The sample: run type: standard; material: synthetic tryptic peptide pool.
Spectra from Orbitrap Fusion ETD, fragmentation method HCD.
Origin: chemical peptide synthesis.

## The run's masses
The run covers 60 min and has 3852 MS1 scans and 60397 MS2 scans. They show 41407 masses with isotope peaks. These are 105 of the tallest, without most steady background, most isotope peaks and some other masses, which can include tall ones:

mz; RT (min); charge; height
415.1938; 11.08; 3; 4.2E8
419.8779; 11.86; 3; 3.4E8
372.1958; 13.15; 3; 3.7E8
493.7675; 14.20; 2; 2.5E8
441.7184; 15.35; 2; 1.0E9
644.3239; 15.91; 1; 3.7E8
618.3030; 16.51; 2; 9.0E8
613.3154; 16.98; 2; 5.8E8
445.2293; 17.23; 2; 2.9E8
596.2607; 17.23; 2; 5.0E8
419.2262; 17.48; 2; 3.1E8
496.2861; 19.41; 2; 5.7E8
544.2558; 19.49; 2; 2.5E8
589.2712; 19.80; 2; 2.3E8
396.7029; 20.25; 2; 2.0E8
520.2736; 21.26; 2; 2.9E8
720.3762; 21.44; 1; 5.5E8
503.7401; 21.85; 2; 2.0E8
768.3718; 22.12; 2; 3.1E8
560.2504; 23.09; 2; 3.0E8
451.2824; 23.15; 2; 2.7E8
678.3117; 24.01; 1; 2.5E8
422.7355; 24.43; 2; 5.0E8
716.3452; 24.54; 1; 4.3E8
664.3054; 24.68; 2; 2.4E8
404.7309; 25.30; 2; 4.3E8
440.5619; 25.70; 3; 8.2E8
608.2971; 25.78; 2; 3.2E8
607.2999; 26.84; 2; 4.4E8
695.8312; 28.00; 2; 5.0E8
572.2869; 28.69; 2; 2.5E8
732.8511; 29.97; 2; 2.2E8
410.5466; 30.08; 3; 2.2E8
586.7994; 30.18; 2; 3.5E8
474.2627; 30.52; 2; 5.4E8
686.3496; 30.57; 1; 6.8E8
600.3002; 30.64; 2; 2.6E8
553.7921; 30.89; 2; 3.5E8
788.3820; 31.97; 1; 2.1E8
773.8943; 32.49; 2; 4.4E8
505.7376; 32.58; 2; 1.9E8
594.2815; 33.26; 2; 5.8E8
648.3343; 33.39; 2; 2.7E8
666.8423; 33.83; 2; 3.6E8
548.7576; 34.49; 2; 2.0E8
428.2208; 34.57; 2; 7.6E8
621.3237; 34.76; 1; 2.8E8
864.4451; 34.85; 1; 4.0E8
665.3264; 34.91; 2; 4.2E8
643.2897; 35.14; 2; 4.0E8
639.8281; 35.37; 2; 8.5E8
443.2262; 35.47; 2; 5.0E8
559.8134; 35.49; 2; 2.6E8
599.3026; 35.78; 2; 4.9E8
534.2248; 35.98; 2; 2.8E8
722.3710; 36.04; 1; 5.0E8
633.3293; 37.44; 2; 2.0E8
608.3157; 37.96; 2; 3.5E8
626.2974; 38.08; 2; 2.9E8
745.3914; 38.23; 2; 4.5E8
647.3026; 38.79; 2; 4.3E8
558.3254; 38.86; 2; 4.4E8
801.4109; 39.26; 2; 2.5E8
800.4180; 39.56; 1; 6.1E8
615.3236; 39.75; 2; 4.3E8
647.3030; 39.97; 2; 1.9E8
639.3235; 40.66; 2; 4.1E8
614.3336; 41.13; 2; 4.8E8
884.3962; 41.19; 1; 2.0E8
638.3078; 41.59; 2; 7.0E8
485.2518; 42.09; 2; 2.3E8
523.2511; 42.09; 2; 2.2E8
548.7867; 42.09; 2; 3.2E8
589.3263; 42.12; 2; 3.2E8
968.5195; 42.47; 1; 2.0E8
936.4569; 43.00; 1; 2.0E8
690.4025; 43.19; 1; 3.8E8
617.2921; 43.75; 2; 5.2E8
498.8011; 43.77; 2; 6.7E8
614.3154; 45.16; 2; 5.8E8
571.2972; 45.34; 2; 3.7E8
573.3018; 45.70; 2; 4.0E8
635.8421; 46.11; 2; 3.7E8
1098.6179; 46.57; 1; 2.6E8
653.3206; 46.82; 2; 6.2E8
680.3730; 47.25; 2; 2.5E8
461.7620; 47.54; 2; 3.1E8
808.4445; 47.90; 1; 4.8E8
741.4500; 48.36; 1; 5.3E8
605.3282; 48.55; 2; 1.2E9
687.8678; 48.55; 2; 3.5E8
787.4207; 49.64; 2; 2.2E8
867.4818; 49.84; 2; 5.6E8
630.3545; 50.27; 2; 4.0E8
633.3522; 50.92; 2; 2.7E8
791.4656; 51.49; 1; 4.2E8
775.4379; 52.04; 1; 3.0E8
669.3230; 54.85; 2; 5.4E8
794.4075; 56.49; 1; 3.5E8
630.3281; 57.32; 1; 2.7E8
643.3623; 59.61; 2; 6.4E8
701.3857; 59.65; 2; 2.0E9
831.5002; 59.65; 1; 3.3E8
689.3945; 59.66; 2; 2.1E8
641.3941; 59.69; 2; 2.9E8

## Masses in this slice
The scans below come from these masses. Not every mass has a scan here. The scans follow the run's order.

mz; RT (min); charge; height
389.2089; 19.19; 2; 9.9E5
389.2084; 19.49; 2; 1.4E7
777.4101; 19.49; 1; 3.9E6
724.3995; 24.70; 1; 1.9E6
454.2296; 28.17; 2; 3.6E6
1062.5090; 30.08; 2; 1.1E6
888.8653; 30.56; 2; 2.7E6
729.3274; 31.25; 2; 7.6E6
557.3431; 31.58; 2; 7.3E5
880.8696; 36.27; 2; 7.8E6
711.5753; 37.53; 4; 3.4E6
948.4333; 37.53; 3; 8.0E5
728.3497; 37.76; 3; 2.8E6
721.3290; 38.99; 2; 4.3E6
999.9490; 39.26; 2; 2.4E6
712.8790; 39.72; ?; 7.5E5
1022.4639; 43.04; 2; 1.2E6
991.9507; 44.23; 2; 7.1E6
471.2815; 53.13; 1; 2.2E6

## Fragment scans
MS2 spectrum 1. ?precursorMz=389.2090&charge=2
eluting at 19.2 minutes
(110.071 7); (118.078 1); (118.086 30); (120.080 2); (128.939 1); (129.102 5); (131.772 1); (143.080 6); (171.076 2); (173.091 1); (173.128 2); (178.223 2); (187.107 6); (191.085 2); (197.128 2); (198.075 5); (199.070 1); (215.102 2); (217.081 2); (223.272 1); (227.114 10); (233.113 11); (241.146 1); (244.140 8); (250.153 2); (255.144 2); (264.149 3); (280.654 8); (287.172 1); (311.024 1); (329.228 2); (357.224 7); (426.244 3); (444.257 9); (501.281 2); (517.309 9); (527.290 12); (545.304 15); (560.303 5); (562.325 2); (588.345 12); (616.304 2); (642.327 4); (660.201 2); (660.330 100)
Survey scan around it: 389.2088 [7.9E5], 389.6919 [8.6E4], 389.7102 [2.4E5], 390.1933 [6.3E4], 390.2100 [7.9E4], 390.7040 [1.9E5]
Assignments: 118.086 = y1 +V, 233.113 = y2 +D, 244.140 = b2 +RS, 357.224 = b3 +I, 444.257 = b4 +S, 545.304 = b5 +T, 660.330 = b6 +D, 215.102 = y2-H2O, 227.114 = b2-NH3, 426.244 = b4-H2O, 527.290 = b5-H2O, 264.149 = b5-H2O++, 329.228 = a3, 517.309 = a5, 199.070 = internal TD-H2O, 217.081 = internal TD
Best hit: RSISTDV
Confidence: 0.95
Not ruled out: nothing close

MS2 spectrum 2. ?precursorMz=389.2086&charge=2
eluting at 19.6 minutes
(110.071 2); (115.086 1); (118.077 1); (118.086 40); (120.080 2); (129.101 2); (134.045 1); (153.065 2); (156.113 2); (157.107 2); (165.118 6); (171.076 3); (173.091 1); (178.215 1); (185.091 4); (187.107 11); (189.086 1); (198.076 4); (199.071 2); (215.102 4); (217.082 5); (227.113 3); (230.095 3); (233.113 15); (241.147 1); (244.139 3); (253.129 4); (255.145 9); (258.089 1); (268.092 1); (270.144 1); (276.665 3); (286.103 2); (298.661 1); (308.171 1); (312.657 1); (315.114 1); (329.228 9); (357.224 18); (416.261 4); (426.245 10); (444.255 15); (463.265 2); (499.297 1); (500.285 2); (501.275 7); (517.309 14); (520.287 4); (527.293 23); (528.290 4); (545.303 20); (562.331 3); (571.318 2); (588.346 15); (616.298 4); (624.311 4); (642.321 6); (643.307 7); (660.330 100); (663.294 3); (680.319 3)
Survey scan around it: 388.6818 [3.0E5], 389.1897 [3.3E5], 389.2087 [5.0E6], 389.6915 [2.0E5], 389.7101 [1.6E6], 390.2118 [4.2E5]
The same precursor as scan 1 and at about the same time. Shared peaks include scan 1's b2, b3, b4, b5, b6, y1 and y2.
Assignments: 118.086 = y1 +V, 233.113 = y2 +D, 244.139 = b2 +RS, 357.224 = b3 +I, 444.255 = b4 +S, 545.303 = b5 +T, 660.330 = b6 +D, 215.102 = y2-H2O, 227.113 = b2-NH3, 426.245 = b4-H2O, 527.293 = b5-H2O, 642.321 = b6-H2O, 643.307 = b6-NH3, 329.228 = a3, 416.261 = a4, 517.309 = a5, 171.076 = internal ST-H2O, 189.086 = internal ST, 199.071 = internal TD-H2O, 217.082 = internal TD
Best hit: RSISTDV
Confidence: 0.85
Not ruled out: RTSVTDV (confidence 0.15)

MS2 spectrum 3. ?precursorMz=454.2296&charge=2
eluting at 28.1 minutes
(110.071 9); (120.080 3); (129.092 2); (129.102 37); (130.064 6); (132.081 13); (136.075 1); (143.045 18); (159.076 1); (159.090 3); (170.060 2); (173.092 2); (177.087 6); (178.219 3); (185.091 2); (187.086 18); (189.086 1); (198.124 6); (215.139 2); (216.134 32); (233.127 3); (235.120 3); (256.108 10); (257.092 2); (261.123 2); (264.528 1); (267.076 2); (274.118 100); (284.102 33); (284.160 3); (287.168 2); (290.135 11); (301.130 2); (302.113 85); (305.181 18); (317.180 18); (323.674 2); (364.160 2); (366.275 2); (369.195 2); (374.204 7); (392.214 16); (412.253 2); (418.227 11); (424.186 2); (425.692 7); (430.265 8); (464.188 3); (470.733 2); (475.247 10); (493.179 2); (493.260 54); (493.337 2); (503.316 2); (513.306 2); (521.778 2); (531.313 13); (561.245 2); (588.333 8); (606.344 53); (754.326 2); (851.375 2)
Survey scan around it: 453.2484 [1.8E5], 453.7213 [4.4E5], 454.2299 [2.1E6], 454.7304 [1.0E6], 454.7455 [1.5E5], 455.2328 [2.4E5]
Assignments: 177.087 = y2 +TG, 305.181 = y3 +K, 392.214 = y4 +S, 493.260 = y5 +T, 606.344 = y6 +I, 302.113 = b2 +DW, 159.076 = y2-H2O, 287.168 = y3-H2O, 374.204 = y4-H2O, 475.247 = y5-H2O, 588.333 = y6-H2O, 284.102 = b2-H2O, 274.118 = a2, 189.086 = internal TS, 198.124 = internal SK-H2O, 215.139 = internal IT, 216.134 = internal SK, 317.180 = internal TSK, 418.227 = internal TSKT, 430.265 = internal ITSK, 159.090 = W immonium
Best hit: DWITSKTG
Confidence: 0.99
Not ruled out: nothing close

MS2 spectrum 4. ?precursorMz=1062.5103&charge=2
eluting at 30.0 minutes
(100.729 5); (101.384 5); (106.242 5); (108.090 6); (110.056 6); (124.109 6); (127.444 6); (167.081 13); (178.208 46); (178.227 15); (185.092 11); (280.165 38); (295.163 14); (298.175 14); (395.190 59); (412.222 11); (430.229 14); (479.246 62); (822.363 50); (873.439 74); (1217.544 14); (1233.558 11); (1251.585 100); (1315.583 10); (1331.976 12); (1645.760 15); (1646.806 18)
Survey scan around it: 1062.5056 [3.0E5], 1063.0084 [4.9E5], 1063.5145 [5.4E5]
Assignments: 295.163 = y2 +IY, 479.246 = y4 +PS, 873.439 = y8, 430.229 = b4, 1251.585 = b12, 1645.760 = b16, 412.222 = b4-H2O, 1233.558 = b12-H2O, 167.081 = internal PS-H2O, 185.092 = internal PS, 280.165 = internal PSI-H2O, 298.175 = internal PSI, 395.190 = internal EPPA
Best hit: KATEPPPSQEGEPPAEPSIY
Confidence: 0.60
Not ruled out: nothing close

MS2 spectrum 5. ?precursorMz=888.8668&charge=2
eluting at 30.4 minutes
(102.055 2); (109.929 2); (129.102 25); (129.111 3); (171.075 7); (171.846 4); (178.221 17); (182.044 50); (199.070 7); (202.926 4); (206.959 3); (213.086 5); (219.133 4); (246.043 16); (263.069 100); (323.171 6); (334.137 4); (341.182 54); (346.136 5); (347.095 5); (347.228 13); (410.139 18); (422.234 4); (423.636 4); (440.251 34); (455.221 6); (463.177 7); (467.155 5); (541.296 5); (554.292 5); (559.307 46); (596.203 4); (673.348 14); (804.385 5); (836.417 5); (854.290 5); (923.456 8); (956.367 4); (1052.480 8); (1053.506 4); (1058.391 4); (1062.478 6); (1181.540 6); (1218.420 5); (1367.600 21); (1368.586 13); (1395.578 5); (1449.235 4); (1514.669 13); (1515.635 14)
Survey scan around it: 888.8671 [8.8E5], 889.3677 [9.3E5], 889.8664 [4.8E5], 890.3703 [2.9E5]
Assignments: 219.133 = y2 +VT, 347.228 = y3 +K, 559.307 = y5 +PD, 673.348 = y6 +N, 836.417 = y7 +Y, 923.456 = y8 +S, 1052.480 = y9 +E, 1181.540 = y10 +E, 1367.600 = y12 +GE, 1514.669 = y13 +F, 263.069 = b2 +DM[+15.9949], 410.139 = b3 +F, 467.155 = b4 +G, 596.203 = b5 +E, 854.290 = b7 +EE, 1218.420 = b10 +SYN, 102.055 = y1-H2O, 541.296 = y5-H2O, 199.070 = b2-CH4SO, 213.086 = internal PD, 334.137 = internal FGE, 341.182 = internal PDK, 440.251 = internal PDKV
Best hit: DM[+15.9949]FGEEESYNPDKVT
Confidence: 0.99
Not ruled out: nothing close

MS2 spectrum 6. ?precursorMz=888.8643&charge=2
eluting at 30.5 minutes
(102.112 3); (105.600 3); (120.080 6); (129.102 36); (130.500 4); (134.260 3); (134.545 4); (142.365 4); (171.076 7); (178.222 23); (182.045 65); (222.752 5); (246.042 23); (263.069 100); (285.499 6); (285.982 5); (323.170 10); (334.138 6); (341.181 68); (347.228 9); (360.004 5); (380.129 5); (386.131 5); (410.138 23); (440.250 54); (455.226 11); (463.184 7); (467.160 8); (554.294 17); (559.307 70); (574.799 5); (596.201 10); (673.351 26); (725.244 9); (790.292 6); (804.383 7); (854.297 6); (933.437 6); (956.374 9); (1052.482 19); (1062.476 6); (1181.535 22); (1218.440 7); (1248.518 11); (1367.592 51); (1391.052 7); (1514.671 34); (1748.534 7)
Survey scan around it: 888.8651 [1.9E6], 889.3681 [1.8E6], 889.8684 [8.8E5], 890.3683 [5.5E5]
The same precursor as scan 5 and at about the same time. The peaks in common include scan 5's b10, y3, y5, y6, y9, y10, y12 and y13.
Assignments: 347.228 = y3 +KVT, 559.307 = y5 +PD, 673.351 = y6 +N, 1052.482 = y9 +ESY, 1181.535 = y10 +E, 1367.592 = y12 +GE, 1514.671 = y13 +F, 263.069 = b2 +DM[+15.9949], 410.138 = b3 +F, 467.160 = b4 +G, 596.201 = b5 +E, 725.244 = b6 +E, 854.297 = b7 +E, 1218.440 = b10 +SYN, 790.292 = b7-CH4SO, 334.138 = internal FGE, 341.181 = internal PDK, 440.250 = internal PDKV, 455.226 = internal NPDK, 463.184 = internal FGEE, 120.080 = F immonium
Best hit: DM[+15.9949]FGEEESYNPDKVT
Confidence: 0.99
Not ruled out: nothing close

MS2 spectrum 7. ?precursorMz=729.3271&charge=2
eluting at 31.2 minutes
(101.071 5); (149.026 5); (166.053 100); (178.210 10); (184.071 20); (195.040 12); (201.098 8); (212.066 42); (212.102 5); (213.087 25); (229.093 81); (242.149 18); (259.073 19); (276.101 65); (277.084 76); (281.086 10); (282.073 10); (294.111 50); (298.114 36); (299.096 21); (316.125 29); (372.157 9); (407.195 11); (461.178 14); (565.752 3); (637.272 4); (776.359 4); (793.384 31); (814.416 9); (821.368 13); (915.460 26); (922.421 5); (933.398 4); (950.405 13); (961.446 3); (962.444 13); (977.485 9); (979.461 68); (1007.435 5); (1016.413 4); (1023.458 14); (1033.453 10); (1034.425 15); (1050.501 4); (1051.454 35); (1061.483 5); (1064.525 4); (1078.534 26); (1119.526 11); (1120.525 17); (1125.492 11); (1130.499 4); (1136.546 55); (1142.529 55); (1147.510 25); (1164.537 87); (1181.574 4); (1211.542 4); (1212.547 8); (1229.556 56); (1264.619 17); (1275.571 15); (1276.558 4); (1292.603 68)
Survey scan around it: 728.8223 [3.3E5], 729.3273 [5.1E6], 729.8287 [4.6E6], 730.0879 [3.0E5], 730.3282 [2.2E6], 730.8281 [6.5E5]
Assignments: 166.053 = y1 +M[+15.9949], 294.111 = y2 +Q, 407.195 = y3 +L, 793.384 = y6 +RET, 979.461 = y7 +W, 1142.529 = y8 +Y, 1229.556 = y9 +S, 229.093 = b2 +NN, 316.125 = b3 +S, 821.368 = b6 +YWR, 950.405 = b7 +E, 1051.454 = b8 +T, 1164.537 = b9 +L, 1292.603 = b10 +Q, 276.101 = y2-H2O, 277.084 = y2-NH3, 776.359 = y6-NH3, 915.460 = y7-CH4SO, 961.446 = y7-H2O, 962.444 = y7-NH3, 1078.534 = y8-CH4SO, 1125.492 = y8-NH3, 1211.542 = y9-H2O, 1212.547 = y9-NH3, 212.066 = b2-NH3, 298.114 = b3-H2O, 299.096 = b3-NH3, 461.178 = b4-H2O, 1033.453 = b8-H2O, 1034.425 = b8-NH3, 1147.510 = b9-NH3, 1275.571 = b10-NH3, 201.098 = a2, 1023.458 = a8, 1136.546 = a9, 242.149 = internal LQ, 101.071 = Q immonium
Best hit: NNSYWRETLQM[+15.9949]
Confidence: 0.99
Not ruled out: nothing close

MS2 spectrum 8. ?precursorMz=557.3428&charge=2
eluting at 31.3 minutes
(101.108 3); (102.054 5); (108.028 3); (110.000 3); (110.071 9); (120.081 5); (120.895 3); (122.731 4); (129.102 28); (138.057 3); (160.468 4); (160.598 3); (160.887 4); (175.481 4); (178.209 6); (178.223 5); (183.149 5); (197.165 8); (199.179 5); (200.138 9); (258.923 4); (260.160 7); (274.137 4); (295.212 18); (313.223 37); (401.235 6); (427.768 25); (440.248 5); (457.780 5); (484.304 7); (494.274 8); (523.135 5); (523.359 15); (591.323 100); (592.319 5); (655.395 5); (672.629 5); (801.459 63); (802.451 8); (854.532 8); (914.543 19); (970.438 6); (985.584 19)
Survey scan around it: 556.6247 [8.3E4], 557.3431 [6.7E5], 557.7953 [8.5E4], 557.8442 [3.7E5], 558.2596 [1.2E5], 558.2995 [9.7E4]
Assignments: 260.160 = y2 +LQ, 494.274 = y4 +PH, 591.323 = y5 +P, 801.459 = y7 +PL, 401.235 = y7++, 914.543 = y8 +L, 457.780 = y8++, 985.584 = y9 +A, 200.138 = b2 +KA, 313.223 = b3 +L, 523.359 = b5 +PL, 854.532 = b8 +PPH, 427.768 = b8++, 484.304 = b9++ +L, 295.212 = b3-H2O, 101.108 = a1, 655.395 = internal PLPPHL, 110.071 = H immonium
Best hit: KALPLPPHLQ
Confidence: 0.99
Not ruled out: nothing close

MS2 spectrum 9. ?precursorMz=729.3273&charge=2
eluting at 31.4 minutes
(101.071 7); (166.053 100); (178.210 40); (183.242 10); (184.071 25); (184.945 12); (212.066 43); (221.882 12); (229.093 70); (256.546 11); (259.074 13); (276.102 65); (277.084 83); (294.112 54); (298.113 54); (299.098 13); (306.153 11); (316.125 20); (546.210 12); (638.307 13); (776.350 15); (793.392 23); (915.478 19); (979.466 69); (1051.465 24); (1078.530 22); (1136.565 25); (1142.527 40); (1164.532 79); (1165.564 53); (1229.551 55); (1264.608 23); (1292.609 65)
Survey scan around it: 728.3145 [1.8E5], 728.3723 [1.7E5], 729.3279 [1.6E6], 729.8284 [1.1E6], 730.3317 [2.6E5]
The same precursor as scan 7 and at about the same time. The peaks in common include that scan's b9, b10, y1, y2, y6, y7, y8 and y9.
Assignments: 166.053 = y1 +M[+15.9949], 294.112 = y2 +Q, 793.392 = y6, 979.466 = y7 +W, 1142.527 = y8 +Y, 1229.551 = y9 +S, 229.093 = b2 +NN, 316.125 = b3 +S, 1051.465 = b8, 1164.532 = b9 +L, 1292.609 = b10 +Q, 276.102 = y2-H2O, 277.084 = y2-NH3, 1078.530 = y8-CH4SO, 1165.564 = y9-CH4SO, 212.066 = b2-NH3, 298.113 = b3-H2O, 299.098 = b3-NH3, 1264.608 = a10, 101.071 = Q immonium
Best hit: NNSYWRETLQM[+15.9949]
Confidence: 0.99
Not ruled out: nothing close

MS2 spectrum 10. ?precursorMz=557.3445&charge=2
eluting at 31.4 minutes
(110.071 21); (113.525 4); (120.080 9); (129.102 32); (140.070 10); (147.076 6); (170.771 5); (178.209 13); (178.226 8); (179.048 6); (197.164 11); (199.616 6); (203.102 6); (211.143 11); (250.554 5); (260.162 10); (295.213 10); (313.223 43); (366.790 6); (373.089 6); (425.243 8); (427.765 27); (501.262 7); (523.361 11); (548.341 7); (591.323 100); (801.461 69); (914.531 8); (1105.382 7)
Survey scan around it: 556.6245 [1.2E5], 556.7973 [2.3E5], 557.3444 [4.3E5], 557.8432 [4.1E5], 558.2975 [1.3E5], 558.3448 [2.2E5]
The same precursor as scan 8 and at about the same time. Shared peaks include scan 8's b3, b5, b8++, y2, y5 and y7.
Assignments: 147.076 = y1 +Q, 260.162 = y2 +L, 591.323 = y5 +PPH, 801.461 = y7 +PL, 313.223 = b3 +KAL, 523.361 = b5 +PL, 427.765 = b8++ +PPH, 295.213 = b3-H2O, 548.341 = prec-H2O++, 211.143 = internal LP, 110.071 = H immonium
Best hit: KALPLPPHLQ
Confidence: 0.99
Not ruled out: nothing close

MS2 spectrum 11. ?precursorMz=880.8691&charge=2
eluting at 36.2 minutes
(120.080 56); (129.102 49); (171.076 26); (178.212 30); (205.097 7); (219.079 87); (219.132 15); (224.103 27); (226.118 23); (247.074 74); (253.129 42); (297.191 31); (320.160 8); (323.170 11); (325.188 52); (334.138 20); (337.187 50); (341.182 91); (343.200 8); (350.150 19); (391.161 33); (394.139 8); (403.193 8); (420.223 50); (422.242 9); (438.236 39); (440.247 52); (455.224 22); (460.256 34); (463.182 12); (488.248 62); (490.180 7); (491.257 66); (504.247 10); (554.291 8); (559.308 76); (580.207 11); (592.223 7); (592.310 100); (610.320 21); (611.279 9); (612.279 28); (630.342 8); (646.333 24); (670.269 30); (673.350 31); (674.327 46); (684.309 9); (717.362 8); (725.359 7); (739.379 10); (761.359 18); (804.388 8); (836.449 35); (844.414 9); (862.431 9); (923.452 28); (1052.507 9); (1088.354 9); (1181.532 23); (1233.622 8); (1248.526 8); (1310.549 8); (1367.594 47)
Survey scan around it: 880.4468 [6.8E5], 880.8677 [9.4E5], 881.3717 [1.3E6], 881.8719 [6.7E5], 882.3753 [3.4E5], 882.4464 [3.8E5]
Against scan 6, this peptide measures about 15.99 Da lighter. The peaks in common include scan 6's y5, y6, y10 and y12. Moved by the same mass: that scan's b2 to 247.074, b3 to 394.139, b5 to 580.207.
Assignments: 219.132 = y2 +VT, 559.308 = y5 +PDK, 673.350 = y6 +N, 923.452 = y8 +SY, 1052.507 = y9 +E, 1181.532 = y10 +E, 1310.549 = y11 +E, 1367.594 = y12 +G, 684.309 = y12++, 247.074 = b2 +DM, 394.139 = b3 +F, 580.207 = b5 +GE, 219.079 = a2, 334.138 = internal FGE, 341.182 = internal PDK, 343.200 = internal DKV, 440.247 = internal PDKV, 455.224 = internal NPDK, 463.182 = internal FGEE, 120.080 = F immonium
Best hit: DMFGEEESYNPDKVT
Confidence: 0.99
Not ruled out: nothing close

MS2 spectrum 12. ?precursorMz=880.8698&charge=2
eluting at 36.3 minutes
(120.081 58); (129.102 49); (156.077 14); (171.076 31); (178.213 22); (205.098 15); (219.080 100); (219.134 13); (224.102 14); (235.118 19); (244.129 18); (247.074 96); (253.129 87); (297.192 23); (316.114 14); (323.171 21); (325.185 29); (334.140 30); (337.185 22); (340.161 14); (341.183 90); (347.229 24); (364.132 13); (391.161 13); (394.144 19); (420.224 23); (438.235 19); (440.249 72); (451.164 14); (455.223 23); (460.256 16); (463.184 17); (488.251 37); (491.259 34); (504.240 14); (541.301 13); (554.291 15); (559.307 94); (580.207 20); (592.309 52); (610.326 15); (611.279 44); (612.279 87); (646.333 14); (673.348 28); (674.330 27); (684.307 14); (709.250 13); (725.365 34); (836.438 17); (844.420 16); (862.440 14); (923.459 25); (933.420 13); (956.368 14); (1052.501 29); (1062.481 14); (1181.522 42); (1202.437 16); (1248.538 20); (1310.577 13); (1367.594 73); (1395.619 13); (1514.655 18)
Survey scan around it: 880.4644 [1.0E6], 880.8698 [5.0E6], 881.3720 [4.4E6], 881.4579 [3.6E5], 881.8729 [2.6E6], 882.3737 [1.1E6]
Same precursor as scan 11 and at about the same time. The peaks in common include that scan's y5, y6, y8, y9, y10, y11, y12 and y12++.
Assignments: 219.134 = y2 +VT, 347.229 = y3 +K, 559.307 = y5 +PD, 673.348 = y6 +N, 923.459 = y8 +SY, 1052.501 = y9 +E, 1181.522 = y10 +E, 1310.577 = y11 +E, 1367.594 = y12 +G, 684.307 = y12++, 1514.655 = y13 +F, 247.074 = b2 +DM, 394.144 = b3 +F, 451.164 = b4 +G, 580.207 = b5 +E, 709.250 = b6 +E, 1202.437 = b10, 541.301 = y5-H2O, 219.080 = a2, 316.114 = internal GEE, 334.140 = internal FGE, 341.183 = internal PDK, 440.249 = internal PDKV, 455.223 = internal NPDK, 463.184 = internal FGEE, 120.081 = F immonium
Best hit: DMFGEEESYNPDKVT
Confidence: 0.99
Not ruled out: nothing close

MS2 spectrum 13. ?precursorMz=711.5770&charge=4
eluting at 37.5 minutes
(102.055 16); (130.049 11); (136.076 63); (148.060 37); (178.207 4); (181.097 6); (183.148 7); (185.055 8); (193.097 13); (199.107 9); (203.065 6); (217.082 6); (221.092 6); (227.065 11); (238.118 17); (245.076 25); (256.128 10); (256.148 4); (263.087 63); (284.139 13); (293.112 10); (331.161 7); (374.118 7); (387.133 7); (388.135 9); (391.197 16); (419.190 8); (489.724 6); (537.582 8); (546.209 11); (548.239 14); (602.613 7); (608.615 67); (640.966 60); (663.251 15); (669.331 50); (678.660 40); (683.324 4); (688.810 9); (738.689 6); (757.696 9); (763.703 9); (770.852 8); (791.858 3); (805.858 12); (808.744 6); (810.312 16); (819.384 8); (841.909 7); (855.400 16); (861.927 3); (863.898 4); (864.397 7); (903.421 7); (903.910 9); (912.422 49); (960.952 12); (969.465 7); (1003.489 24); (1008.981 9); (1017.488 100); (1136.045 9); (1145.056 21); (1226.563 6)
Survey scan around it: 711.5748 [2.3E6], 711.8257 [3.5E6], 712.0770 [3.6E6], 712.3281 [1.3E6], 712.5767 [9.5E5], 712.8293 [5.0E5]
Assignments: 148.060 = y1 +E, 263.087 = y2 +D, 810.312 = y7, 284.139 = b2 +PW, 489.724 = b9++, 688.810 = b12++ +FHN, 805.858 = b14++ +PH, 537.582 = b14+++, 855.400 = b15++ +V, 912.422 = b16++ +N, 608.615 = b16+++, 960.952 = b17++ +P, 640.966 = b17+++, 1017.488 = b18++ +L, 678.660 = b18+++, 1145.056 = b21++ +PTG, 763.703 = b21+++, 130.049 = y1-H2O, 245.076 = y2-H2O, 374.118 = y3-H2O, 903.421 = b16-H2O++, 903.910 = b16-NH3++, 1008.981 = b18-NH3++, 1136.045 = b21-H2O++, 256.148 = a2, 181.097 = internal PT-H2O, 193.097 = internal GY-CO, 199.107 = internal PT, 221.092 = internal GY, 238.118 = internal PTG-H2O, 256.128 = internal PTG, 293.112 = internal YE, 419.190 = internal PTGY, 102.055 = E immonium, 136.076 = Y immonium
Best hit: PWGDGNHTLFHNPHVNPLPTGYEDE
Confidence: 0.99
Not ruled out: nothing close

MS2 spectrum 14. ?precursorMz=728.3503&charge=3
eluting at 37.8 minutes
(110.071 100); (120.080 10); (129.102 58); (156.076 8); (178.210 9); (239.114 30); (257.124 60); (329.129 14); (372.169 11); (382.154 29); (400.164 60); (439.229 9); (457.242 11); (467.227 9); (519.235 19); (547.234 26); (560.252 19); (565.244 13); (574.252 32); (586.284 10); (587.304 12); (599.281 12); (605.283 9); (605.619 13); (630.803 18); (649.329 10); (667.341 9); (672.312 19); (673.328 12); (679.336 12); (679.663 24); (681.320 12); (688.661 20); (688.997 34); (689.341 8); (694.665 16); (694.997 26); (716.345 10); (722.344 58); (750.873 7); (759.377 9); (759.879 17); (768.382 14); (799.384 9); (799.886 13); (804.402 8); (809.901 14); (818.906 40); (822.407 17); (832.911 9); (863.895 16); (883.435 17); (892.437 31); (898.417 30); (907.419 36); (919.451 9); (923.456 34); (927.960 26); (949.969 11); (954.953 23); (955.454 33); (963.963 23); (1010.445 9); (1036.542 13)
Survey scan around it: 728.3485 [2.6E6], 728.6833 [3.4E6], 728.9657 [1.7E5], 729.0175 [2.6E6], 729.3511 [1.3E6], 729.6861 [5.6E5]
Assignments: 257.124 = y2 +HT, 457.242 = y4 +SI, 586.284 = y5 +E, 822.407 = y7 +VH, 923.456 = y8 +T, 1036.542 = y9 +L, 587.304 = y10++ +H, 768.382 = y13++ +QFS, 818.906 = y14++ +T, 892.437 = y15++ +F, 927.960 = y16++ +A, 329.129 = b3 +C[+39.9949]GK, 400.164 = b4 +A, 547.234 = b5 +F, 1010.445 = b9, 574.252 = b10++ +H, 630.803 = b11++ +L, 681.320 = b12++ +T, 799.384 = b14++ +VH, 863.895 = b15++ +E, 907.419 = b16++ +S, 963.963 = b17++ +I, 239.114 = y2-H2O, 439.229 = y4-H2O, 804.402 = y7-H2O, 759.377 = y13-H2O++, 759.879 = y13-NH3++, 809.901 = y14-H2O++, 883.435 = y15-H2O++, 919.451 = y16-NH3++, 382.154 = b4-H2O, 565.244 = b10-H2O++, 672.312 = b12-H2O++, 898.417 = b16-H2O++, 954.953 = b17-H2O++, 955.454 = b17-NH3++, 372.169 = a4, 519.235 = a5, 722.344 = prec-H2O+++, 467.227 = internal TVHE, 110.071 = H immonium, 120.080 = F immonium, 799.886 = b14++ isotope
Best hit: C[+39.9949]GKAFTQFSHLTVHESIHT
Confidence: 0.70
Not ruled out: nothing close

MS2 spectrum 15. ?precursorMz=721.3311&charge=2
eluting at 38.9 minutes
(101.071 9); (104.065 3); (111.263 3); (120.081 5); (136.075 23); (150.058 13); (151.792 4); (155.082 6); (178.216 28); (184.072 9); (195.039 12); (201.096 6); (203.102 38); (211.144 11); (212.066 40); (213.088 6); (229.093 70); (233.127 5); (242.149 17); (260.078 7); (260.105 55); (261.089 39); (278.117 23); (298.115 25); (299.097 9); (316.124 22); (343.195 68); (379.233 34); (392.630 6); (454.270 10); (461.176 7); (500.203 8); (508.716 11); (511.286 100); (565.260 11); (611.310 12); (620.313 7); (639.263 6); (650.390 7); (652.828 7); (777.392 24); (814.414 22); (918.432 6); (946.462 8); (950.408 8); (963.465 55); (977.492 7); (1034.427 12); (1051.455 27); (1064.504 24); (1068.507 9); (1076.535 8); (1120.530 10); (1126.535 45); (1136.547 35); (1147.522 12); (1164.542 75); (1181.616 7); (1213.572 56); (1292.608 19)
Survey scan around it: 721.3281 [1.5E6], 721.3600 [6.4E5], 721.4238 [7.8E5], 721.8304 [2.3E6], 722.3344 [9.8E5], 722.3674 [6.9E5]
Against scan 7, this peptide measures about 15.99 Da lighter. The peaks in common include scan 7's b2, b3, b7, b8, b9 and b10. Shifted by that mass: that scan's y1 to 150.058, y2 to 278.117, y6 to 777.392, y7 to 963.465, y8 to 1126.535.
Assignments: 150.058 = y1 +M, 278.117 = y2 +Q, 777.392 = y6, 963.465 = y7 +W, 1126.535 = y8 +Y, 1213.572 = y9 +S, 229.093 = b2 +NN, 316.124 = b3 +S, 950.408 = b7, 1051.455 = b8 +T, 1164.542 = b9 +L, 1292.608 = b10 +Q, 260.105 = y2-H2O, 261.089 = y2-NH3, 212.066 = b2-NH3, 298.115 = b3-H2O, 299.097 = b3-NH3, 461.176 = b4-H2O, 1034.427 = b8-NH3, 1147.522 = b9-NH3, 201.096 = a2, 1136.547 = a9, 242.149 = internal LQ, 343.195 = internal TLQ, 101.071 = Q immonium, 136.075 = Y immonium
Best hit: NNSYWRETLQM
Confidence: 0.99
Not ruled out: nothing close

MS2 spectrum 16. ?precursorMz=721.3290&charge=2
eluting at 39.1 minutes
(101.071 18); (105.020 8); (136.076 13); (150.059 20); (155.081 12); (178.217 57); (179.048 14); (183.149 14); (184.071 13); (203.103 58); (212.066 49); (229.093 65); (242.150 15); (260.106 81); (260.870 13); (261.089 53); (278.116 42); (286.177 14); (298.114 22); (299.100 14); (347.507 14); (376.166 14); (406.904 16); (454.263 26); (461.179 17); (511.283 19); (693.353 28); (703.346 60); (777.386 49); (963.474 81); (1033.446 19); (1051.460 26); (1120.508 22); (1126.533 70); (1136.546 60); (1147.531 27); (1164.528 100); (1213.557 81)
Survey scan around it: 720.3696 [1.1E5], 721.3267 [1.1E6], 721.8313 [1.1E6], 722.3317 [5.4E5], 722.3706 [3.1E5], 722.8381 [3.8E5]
The same precursor as scan 15 and at about the same time. Shared peaks include that scan's b8, b9, y1, y2, y6, y7, y8 and y9.
Assignments: 150.059 = y1 +M, 278.116 = y2 +Q, 777.386 = y6, 963.474 = y7 +W, 1126.533 = y8 +Y, 1213.557 = y9 +S, 229.093 = b2 +NN, 1051.460 = b8, 1164.528 = b9 +L, 260.106 = y2-H2O, 261.089 = y2-NH3, 212.066 = b2-NH3, 298.114 = b3-H2O, 299.100 = b3-NH3, 461.179 = b4-H2O, 1033.446 = b8-H2O, 1147.531 = b9-NH3, 1136.546 = a9, 242.150 = internal LQ, 101.071 = Q immonium, 136.076 = Y immonium
Best hit: NNSYWRETLQM
Confidence: 0.99
Not ruled out: nothing close

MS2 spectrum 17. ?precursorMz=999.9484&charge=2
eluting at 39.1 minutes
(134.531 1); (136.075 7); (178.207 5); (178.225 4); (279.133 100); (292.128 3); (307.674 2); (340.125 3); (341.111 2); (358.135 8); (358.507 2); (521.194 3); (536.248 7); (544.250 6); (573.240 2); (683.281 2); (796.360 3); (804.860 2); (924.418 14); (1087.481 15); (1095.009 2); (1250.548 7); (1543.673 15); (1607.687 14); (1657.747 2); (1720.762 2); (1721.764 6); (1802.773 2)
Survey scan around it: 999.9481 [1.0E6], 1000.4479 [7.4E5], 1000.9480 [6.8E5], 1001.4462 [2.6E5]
Assignments: 279.133 = y2 +PY, 536.248 = b4, 683.281 = b5 +M[+15.9949], 796.360 = b6 +I, 924.418 = b7 +Q, 1087.481 = b8 +Y, 544.250 = b8++, 1250.548 = b9 +Y, 1607.687 = b12 +QND, 1720.762 = b13 +I, 1543.673 = b12-CH4SO, 292.128 = internal QY, 358.135 = internal QND, 136.075 = Y immonium
Best hit: RTYDM[+15.9949]IQYYQNDIPY
Confidence: 0.99
Not ruled out: nothing close

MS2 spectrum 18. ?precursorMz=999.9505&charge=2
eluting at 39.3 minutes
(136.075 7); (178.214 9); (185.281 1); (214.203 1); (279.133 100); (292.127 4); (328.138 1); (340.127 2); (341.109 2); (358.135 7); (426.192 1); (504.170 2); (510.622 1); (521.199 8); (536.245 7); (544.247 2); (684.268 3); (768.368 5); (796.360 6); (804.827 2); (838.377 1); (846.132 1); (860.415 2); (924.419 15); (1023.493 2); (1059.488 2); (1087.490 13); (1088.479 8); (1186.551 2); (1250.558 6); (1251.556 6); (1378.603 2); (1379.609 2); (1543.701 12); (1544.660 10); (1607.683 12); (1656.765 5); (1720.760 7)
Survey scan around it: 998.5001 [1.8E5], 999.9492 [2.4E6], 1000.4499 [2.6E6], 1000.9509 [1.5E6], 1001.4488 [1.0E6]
Same precursor as scan 17 and at about the same time. Recurring here: scan 17's b6, b7, b8, b8++, b9, b12, b13 and y2.
Assignments: 279.133 = y2 +PY, 536.245 = b4, 796.360 = b6 +M[+15.9949]I, 924.419 = b7 +Q, 1087.490 = b8 +Y, 544.247 = b8++, 1250.558 = b9 +Y, 1378.603 = b10 +Q, 1607.683 = b12 +ND, 1720.760 = b13 +I, 1023.493 = b8-CH4SO, 1186.551 = b9-CH4SO, 1656.765 = b13-CH4SO, 768.368 = a6, 1059.488 = a8, 292.127 = internal QY, 358.135 = internal QND, 521.199 = internal YQND, 136.075 = Y immonium, 1251.556 = b9 isotope, 1379.609 = b10 isotope
Best hit: RTYDM[+15.9949]IQYYQNDIPY
Confidence: 0.99
Not ruled out: nothing close

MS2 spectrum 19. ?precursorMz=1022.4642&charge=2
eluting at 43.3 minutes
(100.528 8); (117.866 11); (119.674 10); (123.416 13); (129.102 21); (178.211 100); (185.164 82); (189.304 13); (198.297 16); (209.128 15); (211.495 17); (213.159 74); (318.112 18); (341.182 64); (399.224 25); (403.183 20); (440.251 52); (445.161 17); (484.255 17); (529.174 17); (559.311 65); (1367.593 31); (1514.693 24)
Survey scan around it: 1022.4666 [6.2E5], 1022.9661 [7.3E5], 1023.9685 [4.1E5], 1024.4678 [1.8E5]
Assignments: 559.311 = y5, 1367.593 = y12, 213.159 = b2 +VL, 399.224 = b4 +AD, 185.164 = a2, 318.112 = internal ADM, 341.182 = internal PDK, 440.251 = internal PDKV
Best hit: VLADMFGEEESYNPDKVT
Confidence: 0.90
Not ruled out: nothing close

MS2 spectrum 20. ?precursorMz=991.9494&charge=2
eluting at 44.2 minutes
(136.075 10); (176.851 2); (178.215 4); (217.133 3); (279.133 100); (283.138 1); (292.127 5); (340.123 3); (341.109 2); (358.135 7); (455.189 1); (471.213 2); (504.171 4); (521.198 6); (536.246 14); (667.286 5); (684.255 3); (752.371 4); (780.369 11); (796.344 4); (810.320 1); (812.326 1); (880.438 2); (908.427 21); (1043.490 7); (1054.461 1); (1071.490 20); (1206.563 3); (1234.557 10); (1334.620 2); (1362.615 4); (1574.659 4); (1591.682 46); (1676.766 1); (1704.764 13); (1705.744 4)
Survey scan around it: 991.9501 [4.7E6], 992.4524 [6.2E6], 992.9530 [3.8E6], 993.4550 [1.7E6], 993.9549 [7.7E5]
Relative to scan 17, the neutral mass is about 16.00 Da lighter. The peaks in common include scan 17's b4 and y2. Shifted by that mass: scan 17's b5 to 667.286, b6 to 780.369, b7 to 908.427, b8 to 1071.490, b9 to 1234.557.
Assignments: 279.133 = y2 +PY, 536.246 = b4, 667.286 = b5 +M, 780.369 = b6 +I, 908.427 = b7 +Q, 1071.490 = b8 +Y, 1234.557 = b9 +Y, 1362.615 = b10 +Q, 1591.682 = b12 +ND, 796.344 = b12++, 1704.764 = b13 +I, 1054.461 = b8-NH3, 1574.659 = b12-NH3, 752.371 = a6, 880.438 = a7, 1043.490 = a8, 1206.563 = a9, 1334.620 = a10, 1676.766 = a13, 292.127 = internal QY, 358.135 = internal QND, 455.189 = internal QYY, 521.198 = internal YQND, 136.075 = Y immonium
Best hit: RTYDMIQYYQNDIPY
Confidence: 0.99
Not ruled out: nothing close

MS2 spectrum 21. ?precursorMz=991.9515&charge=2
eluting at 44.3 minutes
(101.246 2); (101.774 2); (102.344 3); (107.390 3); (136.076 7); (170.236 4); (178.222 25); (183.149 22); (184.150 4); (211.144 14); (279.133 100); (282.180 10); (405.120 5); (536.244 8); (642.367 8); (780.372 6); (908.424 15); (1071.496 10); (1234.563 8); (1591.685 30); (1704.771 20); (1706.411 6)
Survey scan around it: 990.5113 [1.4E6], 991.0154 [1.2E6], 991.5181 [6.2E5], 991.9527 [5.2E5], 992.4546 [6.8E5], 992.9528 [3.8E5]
The same precursor as scan 20 and at about the same time. Recurring here: scan 20's b4, b6, b7, b8, b9, b12, b13 and y2.
Assignments: 279.133 = y2 +PY, 536.244 = b4, 780.372 = b6 +MI, 908.424 = b7 +Q, 1071.496 = b8 +Y, 1234.563 = b9 +Y, 1591.685 = b12 +QND, 1704.771 = b13 +I, 183.149 = internal IP-CO, 211.144 = internal IP, 136.076 = Y immonium
Best hit: RTYDMIQYYQNDIPY
Confidence: 0.99
Not ruled out: nothing close

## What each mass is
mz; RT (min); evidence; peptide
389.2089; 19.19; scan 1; RSISTDV
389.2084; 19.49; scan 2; RSISTDV
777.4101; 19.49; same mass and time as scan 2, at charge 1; RSISTDV
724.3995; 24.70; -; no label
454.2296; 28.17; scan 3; DWITSKTG
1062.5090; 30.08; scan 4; KATEPPPSQEGEPPAEPSIY (uncertain)
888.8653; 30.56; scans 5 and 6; DM[+15.9949]FGEEESYNPDKVT
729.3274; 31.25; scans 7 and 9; NNSYWRETLQM[+15.9949]
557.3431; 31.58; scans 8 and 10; KALPLPPHLQ
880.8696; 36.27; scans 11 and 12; DMFGEEESYNPDKVT
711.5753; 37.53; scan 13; PWGDGNHTLFHNPHVNPLPTGYEDE
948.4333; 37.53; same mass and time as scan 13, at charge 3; PWGDGNHTLFHNPHVNPLPTGYEDE
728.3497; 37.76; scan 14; C[+39.9949]GKAFTQFSHLTVHESIHT (uncertain)
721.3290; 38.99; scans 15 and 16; NNSYWRETLQM
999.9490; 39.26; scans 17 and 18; RTYDM[+15.9949]IQYYQNDIPY
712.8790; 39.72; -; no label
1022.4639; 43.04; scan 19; VLADMFGEEESYNPDKVT
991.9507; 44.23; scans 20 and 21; RTYDMIQYYQNDIPY
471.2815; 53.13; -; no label